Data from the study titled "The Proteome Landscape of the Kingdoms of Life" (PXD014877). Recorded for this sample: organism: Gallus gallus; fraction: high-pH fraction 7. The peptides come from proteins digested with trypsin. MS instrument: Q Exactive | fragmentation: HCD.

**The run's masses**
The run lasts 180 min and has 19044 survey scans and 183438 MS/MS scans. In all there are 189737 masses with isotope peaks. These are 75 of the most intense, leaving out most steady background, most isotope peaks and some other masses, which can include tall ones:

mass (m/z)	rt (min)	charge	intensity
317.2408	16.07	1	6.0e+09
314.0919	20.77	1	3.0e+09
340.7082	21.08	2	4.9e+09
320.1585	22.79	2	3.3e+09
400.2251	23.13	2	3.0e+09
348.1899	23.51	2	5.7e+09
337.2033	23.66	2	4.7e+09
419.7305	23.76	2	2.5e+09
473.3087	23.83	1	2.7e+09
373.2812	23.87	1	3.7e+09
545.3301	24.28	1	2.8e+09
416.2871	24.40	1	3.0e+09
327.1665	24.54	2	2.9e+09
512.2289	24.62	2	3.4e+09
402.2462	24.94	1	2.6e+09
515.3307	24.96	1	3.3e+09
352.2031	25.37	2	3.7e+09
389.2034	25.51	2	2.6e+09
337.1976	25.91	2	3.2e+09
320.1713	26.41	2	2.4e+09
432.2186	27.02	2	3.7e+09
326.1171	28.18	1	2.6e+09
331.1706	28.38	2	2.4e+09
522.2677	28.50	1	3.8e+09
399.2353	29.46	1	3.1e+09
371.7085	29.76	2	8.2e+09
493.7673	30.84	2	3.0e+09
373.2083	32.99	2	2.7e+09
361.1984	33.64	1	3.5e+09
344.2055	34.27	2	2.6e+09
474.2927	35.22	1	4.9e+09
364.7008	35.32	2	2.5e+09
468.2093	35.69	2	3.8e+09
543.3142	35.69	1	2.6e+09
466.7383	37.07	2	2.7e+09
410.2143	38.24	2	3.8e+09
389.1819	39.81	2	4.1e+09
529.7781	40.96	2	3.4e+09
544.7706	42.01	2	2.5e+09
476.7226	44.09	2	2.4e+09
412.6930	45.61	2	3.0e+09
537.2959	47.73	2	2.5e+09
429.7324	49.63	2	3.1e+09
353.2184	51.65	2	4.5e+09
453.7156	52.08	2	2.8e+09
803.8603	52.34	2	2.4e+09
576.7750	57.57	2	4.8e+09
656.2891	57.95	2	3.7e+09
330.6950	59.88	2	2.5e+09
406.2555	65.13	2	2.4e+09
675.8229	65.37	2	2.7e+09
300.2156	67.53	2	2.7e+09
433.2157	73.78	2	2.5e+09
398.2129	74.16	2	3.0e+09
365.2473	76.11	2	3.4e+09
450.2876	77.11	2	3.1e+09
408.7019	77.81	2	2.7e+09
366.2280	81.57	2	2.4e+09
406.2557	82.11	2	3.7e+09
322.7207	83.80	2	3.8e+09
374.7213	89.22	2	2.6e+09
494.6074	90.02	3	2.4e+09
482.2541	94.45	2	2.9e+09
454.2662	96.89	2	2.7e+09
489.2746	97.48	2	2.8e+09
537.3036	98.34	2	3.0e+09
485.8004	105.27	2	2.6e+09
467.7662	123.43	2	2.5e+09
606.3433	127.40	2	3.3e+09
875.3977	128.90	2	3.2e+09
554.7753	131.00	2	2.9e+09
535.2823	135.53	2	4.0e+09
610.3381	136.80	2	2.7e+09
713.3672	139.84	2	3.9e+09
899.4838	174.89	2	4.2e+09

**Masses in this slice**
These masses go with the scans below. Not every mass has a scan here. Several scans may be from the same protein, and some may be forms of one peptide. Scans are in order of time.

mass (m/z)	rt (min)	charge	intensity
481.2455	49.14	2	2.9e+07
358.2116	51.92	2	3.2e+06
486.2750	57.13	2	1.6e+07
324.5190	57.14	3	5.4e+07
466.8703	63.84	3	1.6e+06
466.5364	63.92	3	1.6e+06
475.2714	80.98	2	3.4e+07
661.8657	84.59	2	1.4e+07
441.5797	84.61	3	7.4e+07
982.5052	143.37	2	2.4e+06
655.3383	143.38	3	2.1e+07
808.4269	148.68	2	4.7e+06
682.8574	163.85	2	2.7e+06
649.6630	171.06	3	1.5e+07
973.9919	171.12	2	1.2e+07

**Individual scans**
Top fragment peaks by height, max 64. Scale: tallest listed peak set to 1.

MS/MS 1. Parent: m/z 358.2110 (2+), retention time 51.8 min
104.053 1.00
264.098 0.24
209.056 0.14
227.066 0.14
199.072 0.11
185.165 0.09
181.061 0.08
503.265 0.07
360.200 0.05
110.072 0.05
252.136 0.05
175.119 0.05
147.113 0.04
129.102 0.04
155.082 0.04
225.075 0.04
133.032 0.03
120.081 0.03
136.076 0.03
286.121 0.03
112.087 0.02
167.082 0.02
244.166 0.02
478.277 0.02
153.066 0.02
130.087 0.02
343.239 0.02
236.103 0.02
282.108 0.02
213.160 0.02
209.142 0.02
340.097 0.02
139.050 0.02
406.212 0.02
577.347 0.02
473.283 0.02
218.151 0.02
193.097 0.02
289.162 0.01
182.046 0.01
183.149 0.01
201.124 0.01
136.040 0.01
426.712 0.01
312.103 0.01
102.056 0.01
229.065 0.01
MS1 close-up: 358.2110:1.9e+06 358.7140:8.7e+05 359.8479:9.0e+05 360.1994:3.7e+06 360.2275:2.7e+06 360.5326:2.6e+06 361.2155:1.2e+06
Suggested sequence: LVPGMAK
Confidence: 45%
From: Protein FAM136A (A0A8V0Z7A5), if the peptide is right
Fragment matches:
104.053 1.00 <imm(M)>
264.098 0.24 <unassigned>
209.056 0.14 <unassigned>
227.066 0.14 <unassigned>
199.072 0.11 <unassigned>
185.165 0.09 <a2>
181.061 0.08 <unassigned>
503.265 0.07 <y5>
360.200 0.05 <unassigned>
110.072 0.05 <unassigned>
252.136 0.05 <y5^2+>
175.119 0.05 <unassigned>
147.113 0.04 <y1>
129.102 0.04 <y1-H2O>
155.082 0.04 <int. PG>
225.075 0.04 <unassigned>
133.032 0.03 <unassigned>
120.081 0.03 <unassigned>
136.076 0.03 <unassigned>
286.121 0.03 <int. PGM>
112.087 0.02 <unassigned>
167.082 0.02 <unassigned>
244.166 0.02 <unassigned>
478.277 0.02 <unassigned>
153.066 0.02 <unassigned>
130.087 0.02 <y1-NH3>
343.239 0.02 <unassigned>
236.103 0.02 <unassigned>
282.108 0.02 <unassigned>
213.160 0.02 <b2>
209.142 0.02 <unassigned>
340.097 0.02 <unassigned>
139.050 0.02 <unassigned>
406.212 0.02 <y4>
577.347 0.02 <unassigned>
473.283 0.02 <unassigned>
218.151 0.02 <y2>
193.097 0.02 <unassigned>
289.162 0.01 <unassigned>
182.046 0.01 <unassigned>
183.149 0.01 <unassigned>
201.124 0.01 <y2-NH3>
136.040 0.01 <unassigned>
426.712 0.01 <unassigned>
312.103 0.01 <unassigned>
102.056 0.01 <unassigned>
229.065 0.01 <unassigned>

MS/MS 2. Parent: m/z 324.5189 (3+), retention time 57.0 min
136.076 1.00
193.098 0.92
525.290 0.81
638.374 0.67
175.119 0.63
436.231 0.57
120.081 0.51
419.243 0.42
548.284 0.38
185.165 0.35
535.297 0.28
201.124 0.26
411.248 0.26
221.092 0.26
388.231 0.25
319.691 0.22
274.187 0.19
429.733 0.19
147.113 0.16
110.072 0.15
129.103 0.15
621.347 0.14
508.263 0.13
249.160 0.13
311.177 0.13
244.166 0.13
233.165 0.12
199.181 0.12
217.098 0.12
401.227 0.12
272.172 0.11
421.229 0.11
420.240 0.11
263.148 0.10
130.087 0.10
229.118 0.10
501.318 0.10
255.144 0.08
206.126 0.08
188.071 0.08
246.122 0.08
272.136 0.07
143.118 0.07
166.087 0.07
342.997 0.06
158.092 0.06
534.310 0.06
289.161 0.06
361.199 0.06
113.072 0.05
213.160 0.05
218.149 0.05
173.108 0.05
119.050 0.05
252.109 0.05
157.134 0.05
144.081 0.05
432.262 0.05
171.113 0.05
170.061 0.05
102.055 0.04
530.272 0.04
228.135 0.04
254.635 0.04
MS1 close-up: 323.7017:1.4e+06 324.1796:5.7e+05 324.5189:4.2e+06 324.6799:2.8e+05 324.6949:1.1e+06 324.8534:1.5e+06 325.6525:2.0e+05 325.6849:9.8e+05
Suggested sequence: LGYLNHVR
Confidence: 99%
From: CDK-activating kinase assembly factor MAT1 (MNAT1, E1BVP0)
Fragment matches:
136.076 1.00 <imm(Y)>
193.098 0.92 <int. GY-CO>
525.290 0.81 <y4>
638.374 0.67 <y5>
175.119 0.63 <y1>
436.231 0.57 <unassigned>
120.081 0.51 <unassigned>
419.243 0.42 <unassigned>
548.284 0.38 <unassigned>
185.165 0.35 <unassigned>
535.297 0.28 <unassigned>
201.124 0.26 <unassigned>
411.248 0.26 <y3>
221.092 0.26 <int. GY>
388.231 0.25 <unassigned>
319.691 0.22 <y5^2+>
274.187 0.19 <y2>
429.733 0.19 <y7^2+>
147.113 0.16 <unassigned>
110.072 0.15 <imm(H)>
129.103 0.15 <unassigned>
621.347 0.14 <y5-NH3>
508.263 0.13 <y4-NH3>
249.160 0.13 <unassigned>
311.177 0.13 <y5-NH3^2+>
244.166 0.13 <unassigned>
233.165 0.12 <unassigned>
199.181 0.12 <unassigned>
217.098 0.12 <unassigned>
401.227 0.12 <y6^2+>
272.172 0.11 <unassigned>
421.229 0.11 <unassigned>
420.240 0.11 <unassigned>
263.148 0.10 <y4^2+>
130.087 0.10 <unassigned>
229.118 0.10 <unassigned>
501.318 0.10 <unassigned>
255.144 0.08 <unassigned>
206.126 0.08 <y3^2+>
188.071 0.08 <unassigned>
246.122 0.08 <unassigned>
272.136 0.07 <unassigned>
143.118 0.07 <a2>
166.087 0.07 <unassigned>
342.997 0.06 <unassigned>
158.092 0.06 <y1-NH3>
534.310 0.06 <unassigned>
289.161 0.06 <unassigned>
361.199 0.06 <unassigned>
113.072 0.05 <unassigned>
213.160 0.05 <unassigned>
218.149 0.05 <unassigned>
173.108 0.05 <unassigned>
119.050 0.05 <unassigned>
252.109 0.05 <int. NH>
157.134 0.05 <unassigned>
144.081 0.05 <unassigned>
432.262 0.05 <unassigned>
171.113 0.05 <b2>
170.061 0.05 <unassigned>
102.055 0.04 <unassigned>
530.272 0.04 <unassigned>
228.135 0.04 <int. LN>
254.635 0.04 <y4-NH3^2+>

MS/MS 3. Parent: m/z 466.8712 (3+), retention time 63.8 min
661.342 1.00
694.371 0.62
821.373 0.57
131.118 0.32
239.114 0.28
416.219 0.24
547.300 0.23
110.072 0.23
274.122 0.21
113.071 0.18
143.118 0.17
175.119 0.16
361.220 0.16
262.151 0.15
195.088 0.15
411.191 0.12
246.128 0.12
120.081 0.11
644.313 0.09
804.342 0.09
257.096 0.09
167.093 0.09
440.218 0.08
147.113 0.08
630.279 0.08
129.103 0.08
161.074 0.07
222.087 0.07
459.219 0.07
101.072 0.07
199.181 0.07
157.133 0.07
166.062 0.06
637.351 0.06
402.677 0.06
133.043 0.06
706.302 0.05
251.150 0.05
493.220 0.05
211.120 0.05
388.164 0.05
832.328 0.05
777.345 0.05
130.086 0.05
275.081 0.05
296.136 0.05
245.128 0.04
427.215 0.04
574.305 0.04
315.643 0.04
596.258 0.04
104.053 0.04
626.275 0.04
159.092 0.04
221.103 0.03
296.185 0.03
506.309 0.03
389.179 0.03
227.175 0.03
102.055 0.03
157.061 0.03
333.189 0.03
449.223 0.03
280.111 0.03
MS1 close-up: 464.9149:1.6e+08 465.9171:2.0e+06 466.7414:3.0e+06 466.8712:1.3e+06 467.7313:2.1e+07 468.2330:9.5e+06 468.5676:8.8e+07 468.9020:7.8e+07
Suggested sequence: GMQATMFHC(+57.02)SAR via the M+2 peak
Confidence: 85%
From: Protein FAM136A (A0A8V0Z7A5)
Fragment matches:
661.342 1.00 <unassigned>
694.371 0.62 <unassigned>
821.373 0.57 <unassigned>
131.118 0.32 <unassigned>
239.114 0.28 <unassigned>
416.219 0.24 <unassigned>
547.300 0.23 <unassigned>
110.072 0.23 <imm(H)>
274.122 0.21 <unassigned>
113.071 0.18 <unassigned>
143.118 0.17 <unassigned>
175.119 0.16 <y1>
361.220 0.16 <unassigned>
262.151 0.15 <unassigned>
195.088 0.15 <unassigned>
411.191 0.12 <unassigned>
246.128 0.12 <unassigned>
120.081 0.11 <imm(F)>
644.313 0.09 <unassigned>
804.342 0.09 <unassigned>
257.096 0.09 <unassigned>
167.093 0.09 <unassigned>
440.218 0.08 <unassigned>
147.113 0.08 <unassigned>
630.279 0.08 <y5>
129.103 0.08 <unassigned>
161.074 0.07 <a2>
222.087 0.07 <unassigned>
459.219 0.07 <unassigned>
101.072 0.07 <imm(Q)>
199.181 0.07 <unassigned>
157.133 0.07 <unassigned>
166.062 0.06 <unassigned>
637.351 0.06 <unassigned>
402.677 0.06 <unassigned>
133.043 0.06 <imm(C(cam))>
706.302 0.05 <unassigned>
251.150 0.05 <unassigned>
493.220 0.05 <y4>
211.120 0.05 <unassigned>
388.164 0.05 <b4>
832.328 0.05 <unassigned>
777.345 0.05 <y6>
130.086 0.05 <unassigned>
275.081 0.05 <unassigned>
296.136 0.05 <unassigned>
245.128 0.04 <unassigned>
427.215 0.04 <unassigned>
574.305 0.04 <unassigned>
315.643 0.04 <y5^2+>
596.258 0.04 <y10-NH3^2+>
104.053 0.04 <imm(M)>
626.275 0.04 <unassigned>
159.092 0.04 <unassigned>
221.103 0.03 <unassigned>
296.185 0.03 <unassigned>
506.309 0.03 <unassigned>
389.179 0.03 <y6^2+>
227.175 0.03 <unassigned>
102.055 0.03 <unassigned>
157.061 0.03 <unassigned>
333.189 0.03 <y3>
449.223 0.03 <unassigned>
280.111 0.03 <unassigned>

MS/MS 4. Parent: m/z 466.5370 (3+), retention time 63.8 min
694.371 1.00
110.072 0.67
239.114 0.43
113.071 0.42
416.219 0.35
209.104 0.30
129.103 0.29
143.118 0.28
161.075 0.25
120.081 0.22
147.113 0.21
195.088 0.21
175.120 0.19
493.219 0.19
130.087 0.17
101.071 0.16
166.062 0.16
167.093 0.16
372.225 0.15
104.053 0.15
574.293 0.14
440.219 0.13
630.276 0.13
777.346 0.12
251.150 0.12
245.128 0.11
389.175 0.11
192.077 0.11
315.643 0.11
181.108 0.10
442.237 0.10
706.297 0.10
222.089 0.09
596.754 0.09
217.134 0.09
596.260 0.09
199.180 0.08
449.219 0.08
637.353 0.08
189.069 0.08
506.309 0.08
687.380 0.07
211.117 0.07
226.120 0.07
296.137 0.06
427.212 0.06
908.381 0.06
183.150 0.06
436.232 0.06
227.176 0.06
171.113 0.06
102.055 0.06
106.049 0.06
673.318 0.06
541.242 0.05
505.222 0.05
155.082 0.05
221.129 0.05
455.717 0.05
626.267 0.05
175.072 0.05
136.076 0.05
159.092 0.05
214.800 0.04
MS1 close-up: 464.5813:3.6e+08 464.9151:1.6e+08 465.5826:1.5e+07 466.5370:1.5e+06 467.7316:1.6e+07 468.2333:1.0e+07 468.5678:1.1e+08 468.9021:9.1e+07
Suggested sequence: GMQATMFHC(+57.02)SAR via the M+1 peak
Confidence: 95%
From: Protein FAM136A (A0A8V0Z7A5)
Fragment matches:
694.371 1.00 <unassigned>
110.072 0.67 <imm(H)>
239.114 0.43 <unassigned>
113.071 0.42 <unassigned>
416.219 0.35 <unassigned>
209.104 0.30 <unassigned>
129.103 0.29 <unassigned>
143.118 0.28 <unassigned>
161.075 0.25 <a2>
120.081 0.22 <imm(F)>
147.113 0.21 <unassigned>
195.088 0.21 <unassigned>
175.120 0.19 <y1>
493.219 0.19 <y4>
130.087 0.17 <unassigned>
101.071 0.16 <imm(Q)>
166.062 0.16 <unassigned>
167.093 0.16 <unassigned>
372.225 0.15 <unassigned>
104.053 0.15 <imm(M)>
574.293 0.14 <unassigned>
440.219 0.13 <unassigned>
630.276 0.13 <y5>
777.346 0.12 <y6>
251.150 0.12 <unassigned>
245.128 0.11 <unassigned>
389.175 0.11 <y6^2+>
192.077 0.11 <unassigned>
315.643 0.11 <y5^2+>
181.108 0.10 <unassigned>
442.237 0.10 <unassigned>
706.297 0.10 <unassigned>
222.089 0.09 <unassigned>
596.754 0.09 <unassigned>
217.134 0.09 <unassigned>
596.260 0.09 <y10-NH3^2+>
199.180 0.08 <unassigned>
449.219 0.08 <unassigned>
637.353 0.08 <unassigned>
189.069 0.08 <b2>
506.309 0.08 <unassigned>
687.380 0.07 <unassigned>
211.117 0.07 <unassigned>
226.120 0.07 <unassigned>
296.137 0.06 <unassigned>
427.212 0.06 <unassigned>
908.381 0.06 <y7>
183.150 0.06 <unassigned>
436.232 0.06 <unassigned>
227.176 0.06 <unassigned>
171.113 0.06 <unassigned>
102.055 0.06 <unassigned>
106.049 0.06 <unassigned>
673.318 0.06 <unassigned>
541.242 0.05 <unassigned>
505.222 0.05 <y8^2+>
155.082 0.05 <unassigned>
221.129 0.05 <unassigned>
455.717 0.05 <unassigned>
626.267 0.05 <unassigned>
175.072 0.05 <unassigned>
136.076 0.05 <unassigned>
159.092 0.05 <unassigned>
214.800 0.04 <unassigned>

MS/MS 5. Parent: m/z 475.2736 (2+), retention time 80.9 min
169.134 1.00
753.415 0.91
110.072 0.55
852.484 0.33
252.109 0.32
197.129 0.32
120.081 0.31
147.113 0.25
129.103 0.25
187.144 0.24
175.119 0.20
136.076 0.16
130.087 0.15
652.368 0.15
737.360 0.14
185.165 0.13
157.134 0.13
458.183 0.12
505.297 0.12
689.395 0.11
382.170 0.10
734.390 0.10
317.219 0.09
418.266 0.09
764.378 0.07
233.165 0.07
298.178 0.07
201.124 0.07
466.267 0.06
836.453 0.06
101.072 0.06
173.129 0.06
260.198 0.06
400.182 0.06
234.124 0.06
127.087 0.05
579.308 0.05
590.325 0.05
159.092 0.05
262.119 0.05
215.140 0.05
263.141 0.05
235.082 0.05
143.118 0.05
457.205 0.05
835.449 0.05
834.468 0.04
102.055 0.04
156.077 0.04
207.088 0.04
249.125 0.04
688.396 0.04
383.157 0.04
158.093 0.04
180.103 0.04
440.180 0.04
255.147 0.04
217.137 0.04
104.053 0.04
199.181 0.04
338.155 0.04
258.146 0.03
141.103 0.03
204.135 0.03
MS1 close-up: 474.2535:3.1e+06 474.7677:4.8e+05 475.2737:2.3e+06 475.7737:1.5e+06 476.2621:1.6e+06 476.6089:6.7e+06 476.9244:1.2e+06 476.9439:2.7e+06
Suggested sequence: PVTFSTGIK
Confidence: 99%
From: CDK-activating kinase assembly factor MAT1 (MNAT1, E1BVP0)
Fragment matches:
169.134 1.00 <a2>
753.415 0.91 <y7>
110.072 0.55 <unassigned>
852.484 0.33 <y8>
252.109 0.32 <unassigned>
197.129 0.32 <b2>
120.081 0.31 <imm(F)>
147.113 0.25 <y1>
129.103 0.25 <y1-H2O>
187.144 0.24 <unassigned>
175.119 0.20 <unassigned>
136.076 0.16 <unassigned>
130.087 0.15 <y1-NH3>
652.368 0.15 <y6>
737.360 0.14 <unassigned>
185.165 0.13 <unassigned>
157.134 0.13 <unassigned>
458.183 0.12 <unassigned>
505.297 0.12 <y5>
689.395 0.11 <unassigned>
382.170 0.10 <unassigned>
734.390 0.10 <unassigned>
317.219 0.09 <y3>
418.266 0.09 <y4>
764.378 0.07 <unassigned>
233.165 0.07 <unassigned>
298.178 0.07 <b3>
201.124 0.07 <y4-NH3^2+>
466.267 0.06 <precursor-H2O^2+>
836.453 0.06 <unassigned>
101.072 0.06 <unassigned>
173.129 0.06 <unassigned>
260.198 0.06 <y2>
400.182 0.06 <unassigned>
234.124 0.06 <unassigned>
127.087 0.05 <unassigned>
579.308 0.05 <unassigned>
590.325 0.05 <unassigned>
159.092 0.05 <unassigned>
262.119 0.05 <unassigned>
215.140 0.05 <unassigned>
263.141 0.05 <unassigned>
235.082 0.05 <unassigned>
143.118 0.05 <unassigned>
457.205 0.05 <unassigned>
835.449 0.05 <y8-NH3>
834.468 0.04 <y8-H2O>
102.055 0.04 <unassigned>
156.077 0.04 <unassigned>
207.088 0.04 <unassigned>
249.125 0.04 <int. TF>
688.396 0.04 <unassigned>
383.157 0.04 <unassigned>
158.093 0.04 <unassigned>
180.103 0.04 <unassigned>
440.180 0.04 <unassigned>
255.147 0.04 <unassigned>
217.137 0.04 <unassigned>
104.053 0.04 <unassigned>
199.181 0.04 <unassigned>
338.155 0.04 <unassigned>
258.146 0.03 <unassigned>
141.103 0.03 <unassigned>
204.135 0.03 <unassigned>

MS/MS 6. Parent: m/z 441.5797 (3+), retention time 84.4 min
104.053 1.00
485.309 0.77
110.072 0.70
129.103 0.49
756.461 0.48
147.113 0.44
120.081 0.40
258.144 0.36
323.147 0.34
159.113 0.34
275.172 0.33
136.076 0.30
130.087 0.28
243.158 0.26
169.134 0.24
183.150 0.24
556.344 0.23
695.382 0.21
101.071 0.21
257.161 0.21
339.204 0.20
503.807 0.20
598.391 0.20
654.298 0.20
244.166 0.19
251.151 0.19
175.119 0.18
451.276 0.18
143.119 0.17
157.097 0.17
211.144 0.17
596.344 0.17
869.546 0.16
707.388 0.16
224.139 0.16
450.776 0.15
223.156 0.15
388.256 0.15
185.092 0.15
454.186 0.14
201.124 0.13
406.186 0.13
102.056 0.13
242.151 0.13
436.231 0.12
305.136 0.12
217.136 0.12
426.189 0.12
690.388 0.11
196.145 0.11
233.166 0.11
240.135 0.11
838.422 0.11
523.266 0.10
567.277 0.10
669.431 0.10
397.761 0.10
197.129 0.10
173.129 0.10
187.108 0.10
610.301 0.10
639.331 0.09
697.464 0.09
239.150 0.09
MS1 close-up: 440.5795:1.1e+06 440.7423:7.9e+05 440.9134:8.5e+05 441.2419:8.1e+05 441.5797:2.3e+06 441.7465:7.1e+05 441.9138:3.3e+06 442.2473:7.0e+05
Suggested sequence: MGQHISLAPIQK
Confidence: 99%
From: CDK-activating kinase assembly factor MAT1 (MNAT1, E1BVP0)
Fragment matches:
104.053 1.00 <imm(M)>
485.309 0.77 <y4>
110.072 0.70 <imm(H)>
129.103 0.49 <y1-H2O>
756.461 0.48 <y7>
147.113 0.44 <y1>
120.081 0.40 <unassigned>
258.144 0.36 <y2-NH3>
323.147 0.34 <int. GQH>
159.113 0.34 <unassigned>
275.172 0.33 <y2>
136.076 0.30 <unassigned>
130.087 0.28 <y1-NH3>
243.158 0.26 <y4^2+>
169.134 0.24 <unassigned>
183.150 0.24 <int. PI-CO>
556.344 0.23 <y5>
695.382 0.21 <unassigned>
101.071 0.21 <imm(Q)>
257.161 0.21 <y2-H2O>
339.204 0.20 <int. PIQ>
503.807 0.20 <y9^2+>
598.391 0.20 <unassigned>
654.298 0.20 <b6>
244.166 0.19 <unassigned>
251.151 0.19 <int. HI>
175.119 0.18 <unassigned>
451.276 0.18 <unassigned>
143.119 0.17 <unassigned>
157.097 0.17 <unassigned>
211.144 0.17 <int. PI>
596.344 0.17 <y11^2+>
869.546 0.16 <y8>
707.388 0.16 <unassigned>
224.139 0.16 <unassigned>
450.776 0.15 <unassigned>
223.156 0.15 <int. HI-CO>
388.256 0.15 <y3>
185.092 0.15 <unassigned>
454.186 0.14 <b4>
201.124 0.13 <int. IS>
406.186 0.13 <unassigned>
102.056 0.13 <unassigned>
242.151 0.13 <int. IQ>
436.231 0.12 <int. GQHI>
305.136 0.12 <unassigned>
217.136 0.12 <unassigned>
426.189 0.12 <a4>
690.388 0.11 <unassigned>
196.145 0.11 <unassigned>
233.166 0.11 <unassigned>
240.135 0.11 <unassigned>
838.422 0.11 <b8>
523.266 0.10 <unassigned>
567.277 0.10 <b5>
669.431 0.10 <y6>
397.761 0.10 <unassigned>
197.129 0.10 <unassigned>
173.129 0.10 <int. IS-CO>
187.108 0.10 <unassigned>
610.301 0.10 <unassigned>
639.331 0.09 <unassigned>
697.464 0.09 <unassigned>
239.150 0.09 <unassigned>

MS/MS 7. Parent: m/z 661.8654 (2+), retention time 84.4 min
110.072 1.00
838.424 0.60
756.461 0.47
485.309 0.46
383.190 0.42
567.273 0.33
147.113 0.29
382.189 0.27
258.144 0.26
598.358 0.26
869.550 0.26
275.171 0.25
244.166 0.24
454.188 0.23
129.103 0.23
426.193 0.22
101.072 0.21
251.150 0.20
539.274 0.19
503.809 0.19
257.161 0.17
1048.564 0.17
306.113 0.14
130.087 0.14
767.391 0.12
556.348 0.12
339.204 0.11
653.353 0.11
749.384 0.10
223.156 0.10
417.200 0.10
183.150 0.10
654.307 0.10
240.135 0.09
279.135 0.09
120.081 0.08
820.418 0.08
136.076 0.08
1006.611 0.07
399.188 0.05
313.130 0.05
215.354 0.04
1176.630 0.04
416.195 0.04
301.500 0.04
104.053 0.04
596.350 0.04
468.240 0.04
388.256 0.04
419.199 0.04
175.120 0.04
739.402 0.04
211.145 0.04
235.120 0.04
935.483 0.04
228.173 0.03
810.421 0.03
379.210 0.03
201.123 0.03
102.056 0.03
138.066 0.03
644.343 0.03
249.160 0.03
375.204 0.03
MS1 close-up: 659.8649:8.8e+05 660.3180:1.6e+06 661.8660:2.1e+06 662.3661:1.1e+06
Same neutral mass as scan 6, in a different charge state and at about the same time. The peaks in common include that scan's y2, y3, y4, y5, y7, y8, y9^2+ and y11^2+.
Suggested sequence: MGQHISLAPIQK
Confidence: 99%
From: CDK-activating kinase assembly factor MAT1 (MNAT1, E1BVP0)
Fragment matches:
110.072 1.00 <imm(H)>
838.424 0.60 <b8>
756.461 0.47 <y7>
485.309 0.46 <y4>
383.190 0.42 <unassigned>
567.273 0.33 <b5>
147.113 0.29 <y1>
382.189 0.27 <unassigned>
258.144 0.26 <y2-NH3>
598.358 0.26 <unassigned>
869.550 0.26 <y8>
275.171 0.25 <y2>
244.166 0.24 <unassigned>
454.188 0.23 <b4>
129.103 0.23 <y1-H2O>
426.193 0.22 <a4>
101.072 0.21 <imm(Q)>
251.150 0.20 <int. HI>
539.274 0.19 <a5>
503.809 0.19 <y9^2+>
257.161 0.17 <y2-H2O>
1048.564 0.17 <b10>
306.113 0.14 <unassigned>
130.087 0.14 <y1-NH3>
767.391 0.12 <b7>
556.348 0.12 <y5>
339.204 0.11 <int. PIQ>
653.353 0.11 <precursor-NH3^2+>
749.384 0.10 <b7-H2O>
223.156 0.10 <int. HI-CO>
417.200 0.10 <unassigned>
183.150 0.10 <int. PI-CO>
654.307 0.10 <b6>
240.135 0.09 <unassigned>
279.135 0.09 <unassigned>
120.081 0.08 <unassigned>
820.418 0.08 <b8-H2O>
136.076 0.08 <unassigned>
1006.611 0.07 <y9>
399.188 0.05 <unassigned>
313.130 0.05 <unassigned>
215.354 0.04 <unassigned>
1176.630 0.04 <b11>
416.195 0.04 <unassigned>
301.500 0.04 <unassigned>
104.053 0.04 <imm(M)>
596.350 0.04 <y11^2+>
468.240 0.04 <b9^2+>
388.256 0.04 <y3>
419.199 0.04 <unassigned>
175.120 0.04 <unassigned>
739.402 0.04 <unassigned>
211.145 0.04 <int. PI>
235.120 0.04 <unassigned>
935.483 0.04 <b9>
228.173 0.03 <unassigned>
810.421 0.03 <unassigned>
379.210 0.03 <int. QHI>
201.123 0.03 <int. IS>
102.056 0.03 <unassigned>
138.066 0.03 <unassigned>
644.343 0.03 <unassigned>
249.160 0.03 <unassigned>
375.204 0.03 <unassigned>

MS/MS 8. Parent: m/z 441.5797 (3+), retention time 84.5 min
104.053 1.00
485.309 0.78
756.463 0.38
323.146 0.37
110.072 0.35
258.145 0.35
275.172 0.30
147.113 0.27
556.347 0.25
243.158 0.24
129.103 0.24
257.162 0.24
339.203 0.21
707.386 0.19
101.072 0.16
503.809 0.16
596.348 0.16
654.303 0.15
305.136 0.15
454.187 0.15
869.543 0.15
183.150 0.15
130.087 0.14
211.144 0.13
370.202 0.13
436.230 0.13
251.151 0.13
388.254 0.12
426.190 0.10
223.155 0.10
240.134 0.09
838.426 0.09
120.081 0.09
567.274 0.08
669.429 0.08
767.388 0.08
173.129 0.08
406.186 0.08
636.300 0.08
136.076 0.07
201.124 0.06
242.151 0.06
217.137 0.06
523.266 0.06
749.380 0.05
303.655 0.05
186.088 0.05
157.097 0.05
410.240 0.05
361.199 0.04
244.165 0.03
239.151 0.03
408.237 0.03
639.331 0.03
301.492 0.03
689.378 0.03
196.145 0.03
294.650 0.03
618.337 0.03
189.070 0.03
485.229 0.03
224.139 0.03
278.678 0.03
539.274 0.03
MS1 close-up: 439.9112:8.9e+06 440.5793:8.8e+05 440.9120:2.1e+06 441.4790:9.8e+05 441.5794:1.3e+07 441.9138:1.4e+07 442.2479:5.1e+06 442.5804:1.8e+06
The same precursor as scan 6 and at about the same time. The peaks in common include that scan's y4, y4^2+, y5, y6, y7, y8, y9^2+ and y11^2+.
Suggested sequence: MGQHISLAPIQK
Confidence: 99%
From: CDK-activating kinase assembly factor MAT1 (MNAT1, E1BVP0)
Fragment matches:
104.053 1.00 <imm(M)>
485.309 0.78 <y4>
756.463 0.38 <y7>
323.146 0.37 <int. GQH>
110.072 0.35 <imm(H)>
258.145 0.35 <y2-NH3>
275.172 0.30 <y2>
147.113 0.27 <y1>
556.347 0.25 <y5>
243.158 0.24 <y4^2+>
129.103 0.24 <y1-H2O>
257.162 0.24 <y2-H2O>
339.203 0.21 <int. PIQ>
707.386 0.19 <unassigned>
101.072 0.16 <imm(Q)>
503.809 0.16 <y9^2+>
596.348 0.16 <y11^2+>
654.303 0.15 <b6>
305.136 0.15 <unassigned>
454.187 0.15 <b4>
869.543 0.15 <y8>
183.150 0.15 <int. PI-CO>
130.087 0.14 <y1-NH3>
211.144 0.13 <int. PI>
370.202 0.13 <unassigned>
436.230 0.13 <int. GQHI>
251.151 0.13 <int. HI>
388.254 0.12 <y3>
426.190 0.10 <a4>
223.155 0.10 <int. HI-CO>
240.134 0.09 <unassigned>
838.426 0.09 <b8>
120.081 0.09 <unassigned>
567.274 0.08 <b5>
669.429 0.08 <y6>
767.388 0.08 <b7>
173.129 0.08 <int. IS-CO>
406.186 0.08 <unassigned>
636.300 0.08 <b6-H2O>
136.076 0.07 <unassigned>
201.124 0.06 <int. IS>
242.151 0.06 <int. IQ>
217.137 0.06 <unassigned>
523.266 0.06 <unassigned>
749.380 0.05 <b7-H2O>
303.655 0.05 <unassigned>
186.088 0.05 <int. GQ>
157.097 0.05 <unassigned>
410.240 0.05 <int. APIQ>
361.199 0.04 <unassigned>
244.165 0.03 <unassigned>
239.151 0.03 <unassigned>
408.237 0.03 <unassigned>
639.331 0.03 <unassigned>
301.492 0.03 <unassigned>
689.378 0.03 <unassigned>
196.145 0.03 <unassigned>
294.650 0.03 <unassigned>
618.337 0.03 <unassigned>
189.070 0.03 <b2>
485.229 0.03 <unassigned>
224.139 0.03 <unassigned>
278.678 0.03 <y5^2+>
539.274 0.03 <a5>

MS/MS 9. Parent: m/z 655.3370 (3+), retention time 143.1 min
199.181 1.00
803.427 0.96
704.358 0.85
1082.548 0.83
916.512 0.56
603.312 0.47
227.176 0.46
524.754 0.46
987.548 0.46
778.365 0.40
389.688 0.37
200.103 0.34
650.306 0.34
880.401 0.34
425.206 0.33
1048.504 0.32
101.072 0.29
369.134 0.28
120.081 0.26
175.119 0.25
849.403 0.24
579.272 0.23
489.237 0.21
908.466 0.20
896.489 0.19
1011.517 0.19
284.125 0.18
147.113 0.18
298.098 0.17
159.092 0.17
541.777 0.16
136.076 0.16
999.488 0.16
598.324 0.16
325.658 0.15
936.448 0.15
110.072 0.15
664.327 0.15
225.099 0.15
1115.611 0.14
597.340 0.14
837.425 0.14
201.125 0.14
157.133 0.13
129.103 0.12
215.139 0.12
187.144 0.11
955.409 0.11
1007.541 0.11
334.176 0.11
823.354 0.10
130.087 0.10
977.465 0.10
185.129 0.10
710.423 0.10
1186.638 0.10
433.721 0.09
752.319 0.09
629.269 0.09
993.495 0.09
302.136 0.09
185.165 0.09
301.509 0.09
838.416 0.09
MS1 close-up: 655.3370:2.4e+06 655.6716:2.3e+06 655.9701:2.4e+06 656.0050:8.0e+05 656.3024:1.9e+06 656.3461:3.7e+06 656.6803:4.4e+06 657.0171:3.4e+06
Suggested sequence: C(+57.02)HAPLAQAQAIVTGELER
Confidence: 99%
From: Protein FAM136A (A0A8V0Z7A5)
Fragment matches:
199.181 1.00 <unassigned>
803.427 0.96 <y7>
704.358 0.85 <y6>
1082.548 0.83 <unassigned>
916.512 0.56 <y8>
603.312 0.47 <y5>
227.176 0.46 <unassigned>
524.754 0.46 <b10^2+>
987.548 0.46 <y9>
778.365 0.40 <b7>
389.688 0.37 <b7^2+>
200.103 0.34 <int. AQ>
650.306 0.34 <b6>
880.401 0.34 <unassigned>
425.206 0.33 <b8^2+>
1048.504 0.32 <b10>
101.072 0.29 <imm(Q)>
369.134 0.28 <b3>
120.081 0.26 <unassigned>
175.119 0.25 <y1>
849.403 0.24 <b8>
579.272 0.23 <b5>
489.237 0.21 <b9^2+>
908.466 0.20 <unassigned>
896.489 0.19 <unassigned>
1011.517 0.19 <unassigned>
284.125 0.18 <unassigned>
147.113 0.18 <unassigned>
298.098 0.17 <b2>
159.092 0.17 <unassigned>
541.777 0.16 <unassigned>
136.076 0.16 <unassigned>
999.488 0.16 <unassigned>
598.324 0.16 <unassigned>
325.658 0.15 <b6^2+>
936.448 0.15 <unassigned>
110.072 0.15 <imm(H)>
664.327 0.15 <unassigned>
225.099 0.15 <unassigned>
1115.611 0.14 <y10>
597.340 0.14 <unassigned>
837.425 0.14 <unassigned>
201.125 0.14 <int. VT>
157.133 0.13 <int. LA-CO>
129.103 0.12 <unassigned>
215.139 0.12 <unassigned>
187.144 0.11 <unassigned>
955.409 0.11 <unassigned>
1007.541 0.11 <unassigned>
334.176 0.11 <unassigned>
823.354 0.10 <unassigned>
130.087 0.10 <unassigned>
977.465 0.10 <b9>
185.129 0.10 <int. LA>
710.423 0.10 <unassigned>
1186.638 0.10 <y11>
433.721 0.09 <unassigned>
752.319 0.09 <unassigned>
629.269 0.09 <unassigned>
993.495 0.09 <unassigned>
302.136 0.09 <unassigned>
185.165 0.09 <unassigned>
301.509 0.09 <unassigned>
838.416 0.09 <unassigned>
Likely co-fragmented peptide: SHFEQWGTLTDC(+57.02)VVMR (3+, m/z 655.97): b2 225.10, b5 629.27, y5 664.33, y7 880.40, y8 993.50

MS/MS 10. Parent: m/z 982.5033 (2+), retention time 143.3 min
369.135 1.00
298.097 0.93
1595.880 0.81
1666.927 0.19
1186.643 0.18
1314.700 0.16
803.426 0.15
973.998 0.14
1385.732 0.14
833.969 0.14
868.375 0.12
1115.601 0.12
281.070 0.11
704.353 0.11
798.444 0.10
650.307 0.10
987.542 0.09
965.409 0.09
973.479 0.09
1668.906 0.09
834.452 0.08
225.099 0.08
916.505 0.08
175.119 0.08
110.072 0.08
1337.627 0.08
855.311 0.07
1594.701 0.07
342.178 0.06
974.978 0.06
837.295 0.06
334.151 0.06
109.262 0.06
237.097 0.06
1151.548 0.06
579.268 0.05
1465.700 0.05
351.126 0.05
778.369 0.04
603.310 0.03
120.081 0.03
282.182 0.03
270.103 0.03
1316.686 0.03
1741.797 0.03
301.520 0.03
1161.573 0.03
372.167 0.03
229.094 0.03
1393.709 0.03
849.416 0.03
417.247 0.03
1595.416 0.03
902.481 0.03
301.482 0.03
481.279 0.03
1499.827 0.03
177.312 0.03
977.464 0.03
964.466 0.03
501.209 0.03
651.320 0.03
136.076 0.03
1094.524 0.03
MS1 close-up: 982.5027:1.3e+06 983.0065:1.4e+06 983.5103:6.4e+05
Same neutral mass as scan 9, in a different charge state and at about the same time. The peaks in common include scan 9's y1, y5, y6, y7, y8, y9, y10 and y11.
Suggested sequence: C(+57.02)HAPLAQAQAIVTGELER
Confidence: 99%
From: Protein FAM136A (A0A8V0Z7A5)
Fragment matches:
369.135 1.00 <b3>
298.097 0.93 <b2>
1595.880 0.81 <y15>
1666.927 0.19 <y16>
1186.643 0.18 <y11>
1314.700 0.16 <y12>
803.426 0.15 <y7>
973.998 0.14 <precursor-NH3^2+>
1385.732 0.14 <y13>
833.969 0.14 <y16^2+>
868.375 0.12 <unassigned>
1115.601 0.12 <y10>
281.070 0.11 <unassigned>
704.353 0.11 <y6>
798.444 0.10 <y15^2+>
650.307 0.10 <b6>
987.542 0.09 <y9>
965.409 0.09 <unassigned>
973.479 0.09 <unassigned>
1668.906 0.09 <unassigned>
834.452 0.08 <unassigned>
225.099 0.08 <unassigned>
916.505 0.08 <y8>
175.119 0.08 <y1>
110.072 0.08 <imm(H)>
1337.627 0.08 <unassigned>
855.311 0.07 <unassigned>
1594.701 0.07 <unassigned>
342.178 0.06 <unassigned>
974.978 0.06 <unassigned>
837.295 0.06 <unassigned>
334.151 0.06 <unassigned>
109.262 0.06 <unassigned>
237.097 0.06 <unassigned>
1151.548 0.06 <unassigned>
579.268 0.05 <b5>
1465.700 0.05 <unassigned>
351.126 0.05 <b3-H2O>
778.369 0.04 <b7>
603.310 0.03 <y5>
120.081 0.03 <unassigned>
282.182 0.03 <int. APL>
270.103 0.03 <a2>
1316.686 0.03 <unassigned>
1741.797 0.03 <unassigned>
301.520 0.03 <unassigned>
1161.573 0.03 <b11>
372.167 0.03 <unassigned>
229.094 0.03 <unassigned>
1393.709 0.03 <unassigned>
849.416 0.03 <b8>
417.247 0.03 <y3>
1595.416 0.03 <unassigned>
902.481 0.03 <y17^2+>
301.482 0.03 <unassigned>
481.279 0.03 <int. PLAQA>
1499.827 0.03 <unassigned>
177.312 0.03 <unassigned>
977.464 0.03 <b9>
964.466 0.03 <unassigned>
501.209 0.03 <unassigned>
651.320 0.03 <unassigned>
136.076 0.03 <unassigned>
1094.524 0.03 <unassigned>

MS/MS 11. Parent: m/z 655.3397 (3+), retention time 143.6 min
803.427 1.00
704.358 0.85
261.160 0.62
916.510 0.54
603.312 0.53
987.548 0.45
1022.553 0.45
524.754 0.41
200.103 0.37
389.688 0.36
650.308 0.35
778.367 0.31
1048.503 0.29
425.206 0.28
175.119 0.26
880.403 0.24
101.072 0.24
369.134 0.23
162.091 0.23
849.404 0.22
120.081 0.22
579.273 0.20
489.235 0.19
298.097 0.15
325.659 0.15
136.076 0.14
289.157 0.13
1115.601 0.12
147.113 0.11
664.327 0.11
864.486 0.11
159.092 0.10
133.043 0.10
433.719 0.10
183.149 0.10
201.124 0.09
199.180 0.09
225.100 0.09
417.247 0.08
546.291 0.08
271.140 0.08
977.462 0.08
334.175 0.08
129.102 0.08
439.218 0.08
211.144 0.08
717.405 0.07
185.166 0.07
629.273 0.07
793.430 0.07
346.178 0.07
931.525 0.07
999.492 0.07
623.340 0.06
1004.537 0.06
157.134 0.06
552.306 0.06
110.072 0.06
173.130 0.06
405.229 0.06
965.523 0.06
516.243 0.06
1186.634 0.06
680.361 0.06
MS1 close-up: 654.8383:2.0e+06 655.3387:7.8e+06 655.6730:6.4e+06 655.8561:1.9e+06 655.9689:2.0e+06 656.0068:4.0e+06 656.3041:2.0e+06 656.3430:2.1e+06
The same neutral mass as scan 10, at another charge and at about the same time. Shared peaks include scan 10's y3, y5, y6, y7, y8, y9, y10 and y11.
Suggested sequence: C(+57.02)HAPLAQAQAIVTGELER
Confidence: 99%
From: Protein FAM136A (A0A8V0Z7A5)
Fragment matches:
803.427 1.00 <y7>
704.358 0.85 <y6>
261.160 0.62 <unassigned>
916.510 0.54 <y8>
603.312 0.53 <y5>
987.548 0.45 <y9>
1022.553 0.45 <unassigned>
524.754 0.41 <b10^2+>
200.103 0.37 <int. AQ>
389.688 0.36 <b7^2+>
650.308 0.35 <b6>
778.367 0.31 <b7>
1048.503 0.29 <b10>
425.206 0.28 <b8^2+>
175.119 0.26 <y1>
880.403 0.24 <unassigned>
101.072 0.24 <imm(Q)>
369.134 0.23 <b3>
162.091 0.23 <unassigned>
849.404 0.22 <b8>
120.081 0.22 <unassigned>
579.273 0.20 <b5>
489.235 0.19 <b9^2+>
298.097 0.15 <b2>
325.659 0.15 <b6^2+>
136.076 0.14 <unassigned>
289.157 0.13 <unassigned>
1115.601 0.12 <y10>
147.113 0.11 <unassigned>
664.327 0.11 <unassigned>
864.486 0.11 <unassigned>
159.092 0.10 <unassigned>
133.043 0.10 <a1>
433.719 0.10 <unassigned>
183.149 0.10 <int. PL-CO>
201.124 0.09 <int. VT>
199.180 0.09 <unassigned>
225.100 0.09 <unassigned>
417.247 0.08 <y3>
546.291 0.08 <y4>
271.140 0.08 <int. AQA>
977.462 0.08 <b9>
334.175 0.08 <unassigned>
129.102 0.08 <unassigned>
439.218 0.08 <unassigned>
211.144 0.08 <int. PL>
717.405 0.07 <unassigned>
185.166 0.07 <unassigned>
629.273 0.07 <unassigned>
793.430 0.07 <unassigned>
346.178 0.07 <unassigned>
931.525 0.07 <unassigned>
999.492 0.07 <unassigned>
623.340 0.06 <unassigned>
1004.537 0.06 <unassigned>
157.134 0.06 <unassigned>
552.306 0.06 <unassigned>
110.072 0.06 <imm(H)>
173.130 0.06 <int. VT-CO>
405.229 0.06 <unassigned>
965.523 0.06 <unassigned>
516.243 0.06 <b10-NH3^2+>
1186.634 0.06 <y11>
680.361 0.06 <unassigned>
Likely co-fragmented peptide: SHFEQWGTLTDC(+57.02)VVMR (3+, m/z 655.97): b2 225.10, y3 405.23, b5 629.27, y5 664.33, y7 880.40

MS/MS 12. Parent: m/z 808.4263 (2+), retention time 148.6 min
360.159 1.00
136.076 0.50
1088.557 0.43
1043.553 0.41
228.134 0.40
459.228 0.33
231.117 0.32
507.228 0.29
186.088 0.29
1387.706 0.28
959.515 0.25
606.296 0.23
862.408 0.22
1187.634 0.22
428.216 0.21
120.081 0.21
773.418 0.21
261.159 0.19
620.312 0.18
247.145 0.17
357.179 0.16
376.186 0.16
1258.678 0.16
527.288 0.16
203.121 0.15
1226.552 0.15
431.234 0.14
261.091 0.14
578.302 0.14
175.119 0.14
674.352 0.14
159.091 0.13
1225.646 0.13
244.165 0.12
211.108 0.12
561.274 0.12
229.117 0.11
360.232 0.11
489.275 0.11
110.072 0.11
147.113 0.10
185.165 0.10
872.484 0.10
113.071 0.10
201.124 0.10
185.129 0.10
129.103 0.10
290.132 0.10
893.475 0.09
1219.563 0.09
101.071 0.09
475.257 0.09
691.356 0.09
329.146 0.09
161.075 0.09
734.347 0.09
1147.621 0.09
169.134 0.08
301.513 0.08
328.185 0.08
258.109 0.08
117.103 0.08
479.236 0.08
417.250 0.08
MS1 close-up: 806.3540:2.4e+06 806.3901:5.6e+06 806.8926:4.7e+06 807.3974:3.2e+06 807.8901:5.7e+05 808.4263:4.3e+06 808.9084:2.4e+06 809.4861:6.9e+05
Suggested sequence: VQEAVESVVQELER via the M+1 peak
Confidence: 90%
From: Protein FAM136A (A0A8V0Z7A5)
Fragment matches:
360.159 1.00 <unassigned>
136.076 0.50 <unassigned>
1088.557 0.43 <y9>
1043.553 0.41 <unassigned>
228.134 0.40 <b2>
459.228 0.33 <unassigned>
231.117 0.32 <unassigned>
507.228 0.29 <unassigned>
186.088 0.29 <unassigned>
1387.706 0.28 <y12>
959.515 0.25 <y8>
606.296 0.23 <unassigned>
862.408 0.22 <unassigned>
1187.634 0.22 <y10>
428.216 0.21 <b4>
120.081 0.21 <unassigned>
773.418 0.21 <y6>
261.159 0.19 <unassigned>
620.312 0.18 <unassigned>
247.145 0.17 <unassigned>
357.179 0.16 <b3>
376.186 0.16 <unassigned>
1258.678 0.16 <y11>
527.288 0.16 <b5>
203.121 0.15 <unassigned>
1226.552 0.15 <unassigned>
431.234 0.14 <unassigned>
261.091 0.14 <unassigned>
578.302 0.14 <unassigned>
175.119 0.14 <y1>
674.352 0.14 <y5>
159.091 0.13 <unassigned>
1225.646 0.13 <unassigned>
244.165 0.12 <unassigned>
211.108 0.12 <b2-NH3>
561.274 0.12 <unassigned>
229.117 0.11 <unassigned>
360.232 0.11 <unassigned>
489.275 0.11 <unassigned>
110.072 0.11 <unassigned>
147.113 0.10 <unassigned>
185.165 0.10 <unassigned>
872.484 0.10 <y7>
113.071 0.10 <unassigned>
201.124 0.10 <unassigned>
185.129 0.10 <unassigned>
129.103 0.10 <unassigned>
290.132 0.10 <unassigned>
893.475 0.09 <unassigned>
1219.563 0.09 <unassigned>
101.071 0.09 <imm(Q)>
475.257 0.09 <unassigned>
691.356 0.09 <unassigned>
329.146 0.09 <int. QEA>
161.075 0.09 <unassigned>
734.347 0.09 <unassigned>
1147.621 0.09 <unassigned>
169.134 0.08 <unassigned>
301.513 0.08 <unassigned>
328.185 0.08 <unassigned>
258.109 0.08 <unassigned>
117.103 0.08 <unassigned>
479.236 0.08 <unassigned>
417.250 0.08 <y3>

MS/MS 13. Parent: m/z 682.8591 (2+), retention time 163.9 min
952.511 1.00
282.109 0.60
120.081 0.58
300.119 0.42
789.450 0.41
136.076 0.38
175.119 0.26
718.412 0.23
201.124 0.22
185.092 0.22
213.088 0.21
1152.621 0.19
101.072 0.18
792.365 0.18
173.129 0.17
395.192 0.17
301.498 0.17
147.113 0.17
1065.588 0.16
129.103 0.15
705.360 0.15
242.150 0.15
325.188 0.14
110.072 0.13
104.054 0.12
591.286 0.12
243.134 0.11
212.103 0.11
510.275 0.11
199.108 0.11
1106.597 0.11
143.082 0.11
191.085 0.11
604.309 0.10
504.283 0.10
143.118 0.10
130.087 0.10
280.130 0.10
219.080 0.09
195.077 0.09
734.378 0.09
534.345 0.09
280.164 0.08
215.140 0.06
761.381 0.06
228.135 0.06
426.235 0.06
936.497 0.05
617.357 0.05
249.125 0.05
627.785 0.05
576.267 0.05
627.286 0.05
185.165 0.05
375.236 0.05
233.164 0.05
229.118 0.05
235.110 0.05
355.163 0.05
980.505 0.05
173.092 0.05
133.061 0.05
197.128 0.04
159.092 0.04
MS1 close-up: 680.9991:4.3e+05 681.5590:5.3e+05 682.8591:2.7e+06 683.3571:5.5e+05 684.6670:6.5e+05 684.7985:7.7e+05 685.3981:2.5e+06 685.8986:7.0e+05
Suggested sequence: DPSIYATLESLR
Confidence: 99%
From: Trafficking regulator and scaffold protein tamalin (GRASP, A0A8V1A536)
Fragment matches:
952.511 1.00 <y8>
282.109 0.60 <b3-H2O>
120.081 0.58 <unassigned>
300.119 0.42 <b3>
789.450 0.41 <y7>
136.076 0.38 <imm(Y)>
175.119 0.26 <y1>
718.412 0.23 <y6>
201.124 0.22 <int. SI>
185.092 0.22 <a2>
213.088 0.21 <b2>
1152.621 0.19 <y10>
101.072 0.18 <unassigned>
792.365 0.18 <unassigned>
173.129 0.17 <int. SI-CO>
395.192 0.17 <b4-H2O>
301.498 0.17 <unassigned>
147.113 0.17 <unassigned>
1065.588 0.16 <y9>
129.103 0.15 <unassigned>
705.360 0.15 <unassigned>
242.150 0.15 <unassigned>
325.188 0.14 <unassigned>
110.072 0.13 <unassigned>
104.054 0.12 <unassigned>
591.286 0.12 <unassigned>
243.134 0.11 <int. LE>
212.103 0.11 <unassigned>
510.275 0.11 <unassigned>
199.108 0.11 <unassigned>
1106.597 0.11 <unassigned>
143.082 0.11 <unassigned>
191.085 0.11 <unassigned>
604.309 0.10 <unassigned>
504.283 0.10 <y4>
143.118 0.10 <unassigned>
130.087 0.10 <unassigned>
280.130 0.10 <unassigned>
219.080 0.09 <unassigned>
195.077 0.09 <b2-H2O>
734.378 0.09 <unassigned>
534.345 0.09 <unassigned>
280.164 0.08 <unassigned>
215.140 0.06 <int. TL>
761.381 0.06 <unassigned>
228.135 0.06 <unassigned>
426.235 0.06 <unassigned>
936.497 0.05 <unassigned>
617.357 0.05 <y5>
249.125 0.05 <unassigned>
627.785 0.05 <unassigned>
576.267 0.05 <b5>
627.286 0.05 <unassigned>
185.165 0.05 <unassigned>
375.236 0.05 <y3>
233.164 0.05 <unassigned>
229.118 0.05 <unassigned>
235.110 0.05 <int. YA>
355.163 0.05 <unassigned>
980.505 0.05 <unassigned>
173.092 0.05 <int. AT>
133.061 0.05 <unassigned>
197.128 0.04 <int. TL-H2O>
159.092 0.04 <unassigned>

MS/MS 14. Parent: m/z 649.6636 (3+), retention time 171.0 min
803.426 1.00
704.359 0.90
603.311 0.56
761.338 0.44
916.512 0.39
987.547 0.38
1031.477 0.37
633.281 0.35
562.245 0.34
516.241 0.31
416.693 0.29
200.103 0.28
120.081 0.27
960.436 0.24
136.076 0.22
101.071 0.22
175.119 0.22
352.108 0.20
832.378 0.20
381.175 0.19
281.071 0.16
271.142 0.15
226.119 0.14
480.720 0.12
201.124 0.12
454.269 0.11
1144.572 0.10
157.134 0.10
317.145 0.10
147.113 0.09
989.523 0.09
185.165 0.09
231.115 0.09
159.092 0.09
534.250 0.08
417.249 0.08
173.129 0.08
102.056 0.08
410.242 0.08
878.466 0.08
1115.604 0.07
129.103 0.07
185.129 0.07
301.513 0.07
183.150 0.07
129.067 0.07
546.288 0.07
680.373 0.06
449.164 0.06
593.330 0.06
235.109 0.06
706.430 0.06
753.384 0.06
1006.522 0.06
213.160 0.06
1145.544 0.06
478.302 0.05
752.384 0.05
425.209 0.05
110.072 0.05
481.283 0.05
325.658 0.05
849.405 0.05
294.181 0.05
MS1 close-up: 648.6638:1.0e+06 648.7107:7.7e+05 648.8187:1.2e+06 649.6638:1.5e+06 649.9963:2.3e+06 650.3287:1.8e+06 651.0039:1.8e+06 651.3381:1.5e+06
Relative to scan 9, the neutral mass is about 17.02 Da lighter. Shared peaks include that scan's y1, y5, y6, y7, y8, y9 and y10. Shifted by that mass, divided by the ion's charge: scan 9's b2 to 281.07, b3 to 352.11, b5 to 562.25, b6 to 633.28, b6^2+ to 317.15.
Suggested sequence: C(+39.99)HAPLAQAQAIVTGELER
Confidence: 75%
From: Protein FAM136A (A0A8V0Z7A5), if the peptide is right
Fragment matches:
803.426 1.00 <y7>
704.359 0.90 <y6>
603.311 0.56 <y5>
761.338 0.44 <b7>
916.512 0.39 <y8>
987.547 0.38 <y9>
1031.477 0.37 <b10>
633.281 0.35 <b6>
562.245 0.34 <b5>
516.241 0.31 <b10^2+>
416.693 0.29 <b8^2+>
200.103 0.28 <int. AQ>
120.081 0.27 <unassigned>
960.436 0.24 <b9>
136.076 0.22 <unassigned>
101.071 0.22 <imm(Q)>
175.119 0.22 <y1>
352.108 0.20 <b3>
832.378 0.20 <b8>
381.175 0.19 <b7^2+>
281.071 0.16 <b2>
271.142 0.15 <int. AQA>
226.119 0.14 <unassigned>
480.720 0.12 <b9^2+>
201.124 0.12 <int. VT>
454.269 0.11 <unassigned>
1144.572 0.10 <unassigned>
157.134 0.10 <int. LA-CO>
317.145 0.10 <b6^2+>
147.113 0.09 <unassigned>
989.523 0.09 <unassigned>
185.165 0.09 <int. IV-CO>
231.115 0.09 <unassigned>
159.092 0.09 <unassigned>
534.250 0.08 <a5>
417.249 0.08 <y3>
173.129 0.08 <int. VT-CO>
102.056 0.08 <imm(E)>
410.242 0.08 <int. PLAQ>
878.466 0.08 <unassigned>
1115.604 0.07 <y10>
129.103 0.07 <unassigned>
185.129 0.07 <int. LA>
301.513 0.07 <unassigned>
183.150 0.07 <unassigned>
129.067 0.07 <unassigned>
546.288 0.07 <y4>
680.373 0.06 <unassigned>
449.164 0.06 <b4>
593.330 0.06 <unassigned>
235.109 0.06 <unassigned>
706.430 0.06 <unassigned>
753.384 0.06 <unassigned>
1006.522 0.06 <unassigned>
213.160 0.06 <int. IV>
1145.544 0.06 <unassigned>
478.302 0.05 <unassigned>
752.384 0.05 <unassigned>
425.209 0.05 <unassigned>
110.072 0.05 <imm(H)>
481.283 0.05 <unassigned>
325.658 0.05 <unassigned>
849.405 0.05 <unassigned>
294.181 0.05 <unassigned>

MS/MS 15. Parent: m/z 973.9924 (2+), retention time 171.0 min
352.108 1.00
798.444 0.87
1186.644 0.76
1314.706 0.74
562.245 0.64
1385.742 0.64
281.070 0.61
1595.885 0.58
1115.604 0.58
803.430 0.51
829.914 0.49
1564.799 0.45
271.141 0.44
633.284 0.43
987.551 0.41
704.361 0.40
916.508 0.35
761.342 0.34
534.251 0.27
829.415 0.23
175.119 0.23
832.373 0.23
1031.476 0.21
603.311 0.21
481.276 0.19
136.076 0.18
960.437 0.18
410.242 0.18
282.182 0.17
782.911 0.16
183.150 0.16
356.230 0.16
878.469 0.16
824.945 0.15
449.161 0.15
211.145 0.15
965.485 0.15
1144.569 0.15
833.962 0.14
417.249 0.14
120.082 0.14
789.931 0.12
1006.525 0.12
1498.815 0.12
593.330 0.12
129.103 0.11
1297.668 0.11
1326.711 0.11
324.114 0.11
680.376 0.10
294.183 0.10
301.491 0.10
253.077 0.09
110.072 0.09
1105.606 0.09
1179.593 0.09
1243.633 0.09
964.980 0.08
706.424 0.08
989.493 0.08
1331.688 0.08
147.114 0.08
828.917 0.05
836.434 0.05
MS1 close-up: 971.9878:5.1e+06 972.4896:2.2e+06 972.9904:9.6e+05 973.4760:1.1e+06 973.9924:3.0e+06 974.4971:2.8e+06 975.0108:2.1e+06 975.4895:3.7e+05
Compared with scan 9, the neutral mass is about 17.02 Da lighter. Recurring here: scan 9's y1, y5, y6, y7, y8, y9, y10 and y11. Moved by the same mass: scan 9's b2 to 281.07, b3 to 352.11, b5 to 562.25, b6 to 633.28, b7 to 761.34.
Suggested sequence: C(+39.99)HAPLAQAQAIVTGELER
Confidence: 75%
From: Protein FAM136A (A0A8V0Z7A5), if the peptide is right
Fragment matches:
352.108 1.00 <b3>
798.444 0.87 <y15^2+>
1186.644 0.76 <y11>
1314.706 0.74 <y12>
562.245 0.64 <b5>
1385.742 0.64 <y13>
281.070 0.61 <b2>
1595.885 0.58 <y15>
1115.604 0.58 <y10>
803.430 0.51 <y7>
829.914 0.49 <unassigned>
1564.799 0.45 <unassigned>
271.141 0.44 <int. AQA>
633.284 0.43 <b6>
987.551 0.41 <y9>
704.361 0.40 <y6>
916.508 0.35 <y8>
761.342 0.34 <b7>
534.251 0.27 <a5>
829.415 0.23 <unassigned>
175.119 0.23 <y1>
832.373 0.23 <b8>
1031.476 0.21 <b10>
603.311 0.21 <y5>
481.276 0.19 <int. PLAQA>
136.076 0.18 <unassigned>
960.437 0.18 <b9>
410.242 0.18 <int. PLAQ>
282.182 0.17 <int. APL>
782.911 0.16 <unassigned>
183.150 0.16 <int. PL-CO>
356.230 0.16 <unassigned>
878.469 0.16 <unassigned>
824.945 0.15 <unassigned>
449.161 0.15 <b4>
211.145 0.15 <int. PL>
965.485 0.15 <precursor-NH3^2+>
1144.569 0.15 <b11>
833.962 0.14 <y16^2+>
417.249 0.14 <y3>
120.082 0.14 <unassigned>
789.931 0.12 <y15-NH3^2+>
1006.525 0.12 <unassigned>
1498.815 0.12 <y14>
593.330 0.12 <unassigned>
129.103 0.11 <unassigned>
1297.668 0.11 <y12-NH3>
1326.711 0.11 <unassigned>
324.114 0.11 <a3>
680.376 0.10 <unassigned>
294.183 0.10 <unassigned>
301.491 0.10 <unassigned>
253.077 0.09 <a2>
110.072 0.09 <imm(H)>
1105.606 0.09 <unassigned>
1179.593 0.09 <unassigned>
1243.633 0.09 <b12>
964.980 0.08 <precursor-H2O^2+>
706.424 0.08 <unassigned>
989.493 0.08 <unassigned>
1331.688 0.08 <unassigned>
147.114 0.08 <unassigned>
828.917 0.05 <unassigned>
836.434 0.05 <unassigned>

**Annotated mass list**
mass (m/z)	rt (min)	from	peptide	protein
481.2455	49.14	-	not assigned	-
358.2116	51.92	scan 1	LVPGMAK (only a guess)	Protein FAM136A (A0A8V0Z7A5), if the peptide is right
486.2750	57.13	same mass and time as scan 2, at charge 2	LGYLNHVR	MNAT1
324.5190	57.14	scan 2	LGYLNHVR	MNAT1
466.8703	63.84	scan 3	GMQATMFHC(+57.02)SAR via the M+2 peak	Protein FAM136A (A0A8V0Z7A5)
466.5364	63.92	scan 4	GMQATMFHC(+57.02)SAR via the M+1 peak	Protein FAM136A (A0A8V0Z7A5)
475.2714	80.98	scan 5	PVTFSTGIK	MNAT1
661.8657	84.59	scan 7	MGQHISLAPIQK	MNAT1
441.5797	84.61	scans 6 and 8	MGQHISLAPIQK	MNAT1
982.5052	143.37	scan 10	C(+57.02)HAPLAQAQAIVTGELER	Protein FAM136A (A0A8V0Z7A5)
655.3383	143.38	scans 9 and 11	C(+57.02)HAPLAQAQAIVTGELER	Protein FAM136A (A0A8V0Z7A5)
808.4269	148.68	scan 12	VQEAVESVVQELER via the M+1 peak	Protein FAM136A (A0A8V0Z7A5)
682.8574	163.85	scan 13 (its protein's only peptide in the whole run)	DPSIYATLESLR	GRASP (rests on one peptide)
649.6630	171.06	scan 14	C(+39.99)HAPLAQAQAIVTGELER (uncertain)	Protein FAM136A (A0A8V0Z7A5), if the peptide is right
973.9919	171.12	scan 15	C(+39.99)HAPLAQAQAIVTGELER (uncertain)	Protein FAM136A (A0A8V0Z7A5), if the peptide is right

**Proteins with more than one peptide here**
- Scans 2, 5, 6, 7 and 8: 3 peptides of CDK-activating kinase assembly factor MAT1 (MNAT1, E1BVP0). These scans cover residues 220-240 and 269-276 of its 309 residues.
- Scans 3, 4, 9, 10, 11 and 12: 3 peptides of Protein FAM136A (A0A8V0Z7A5). These scans cover residues 202-215, 220-231 and 250-267 of its 331 residues. Scans 1, 14 and 15 may belong here too.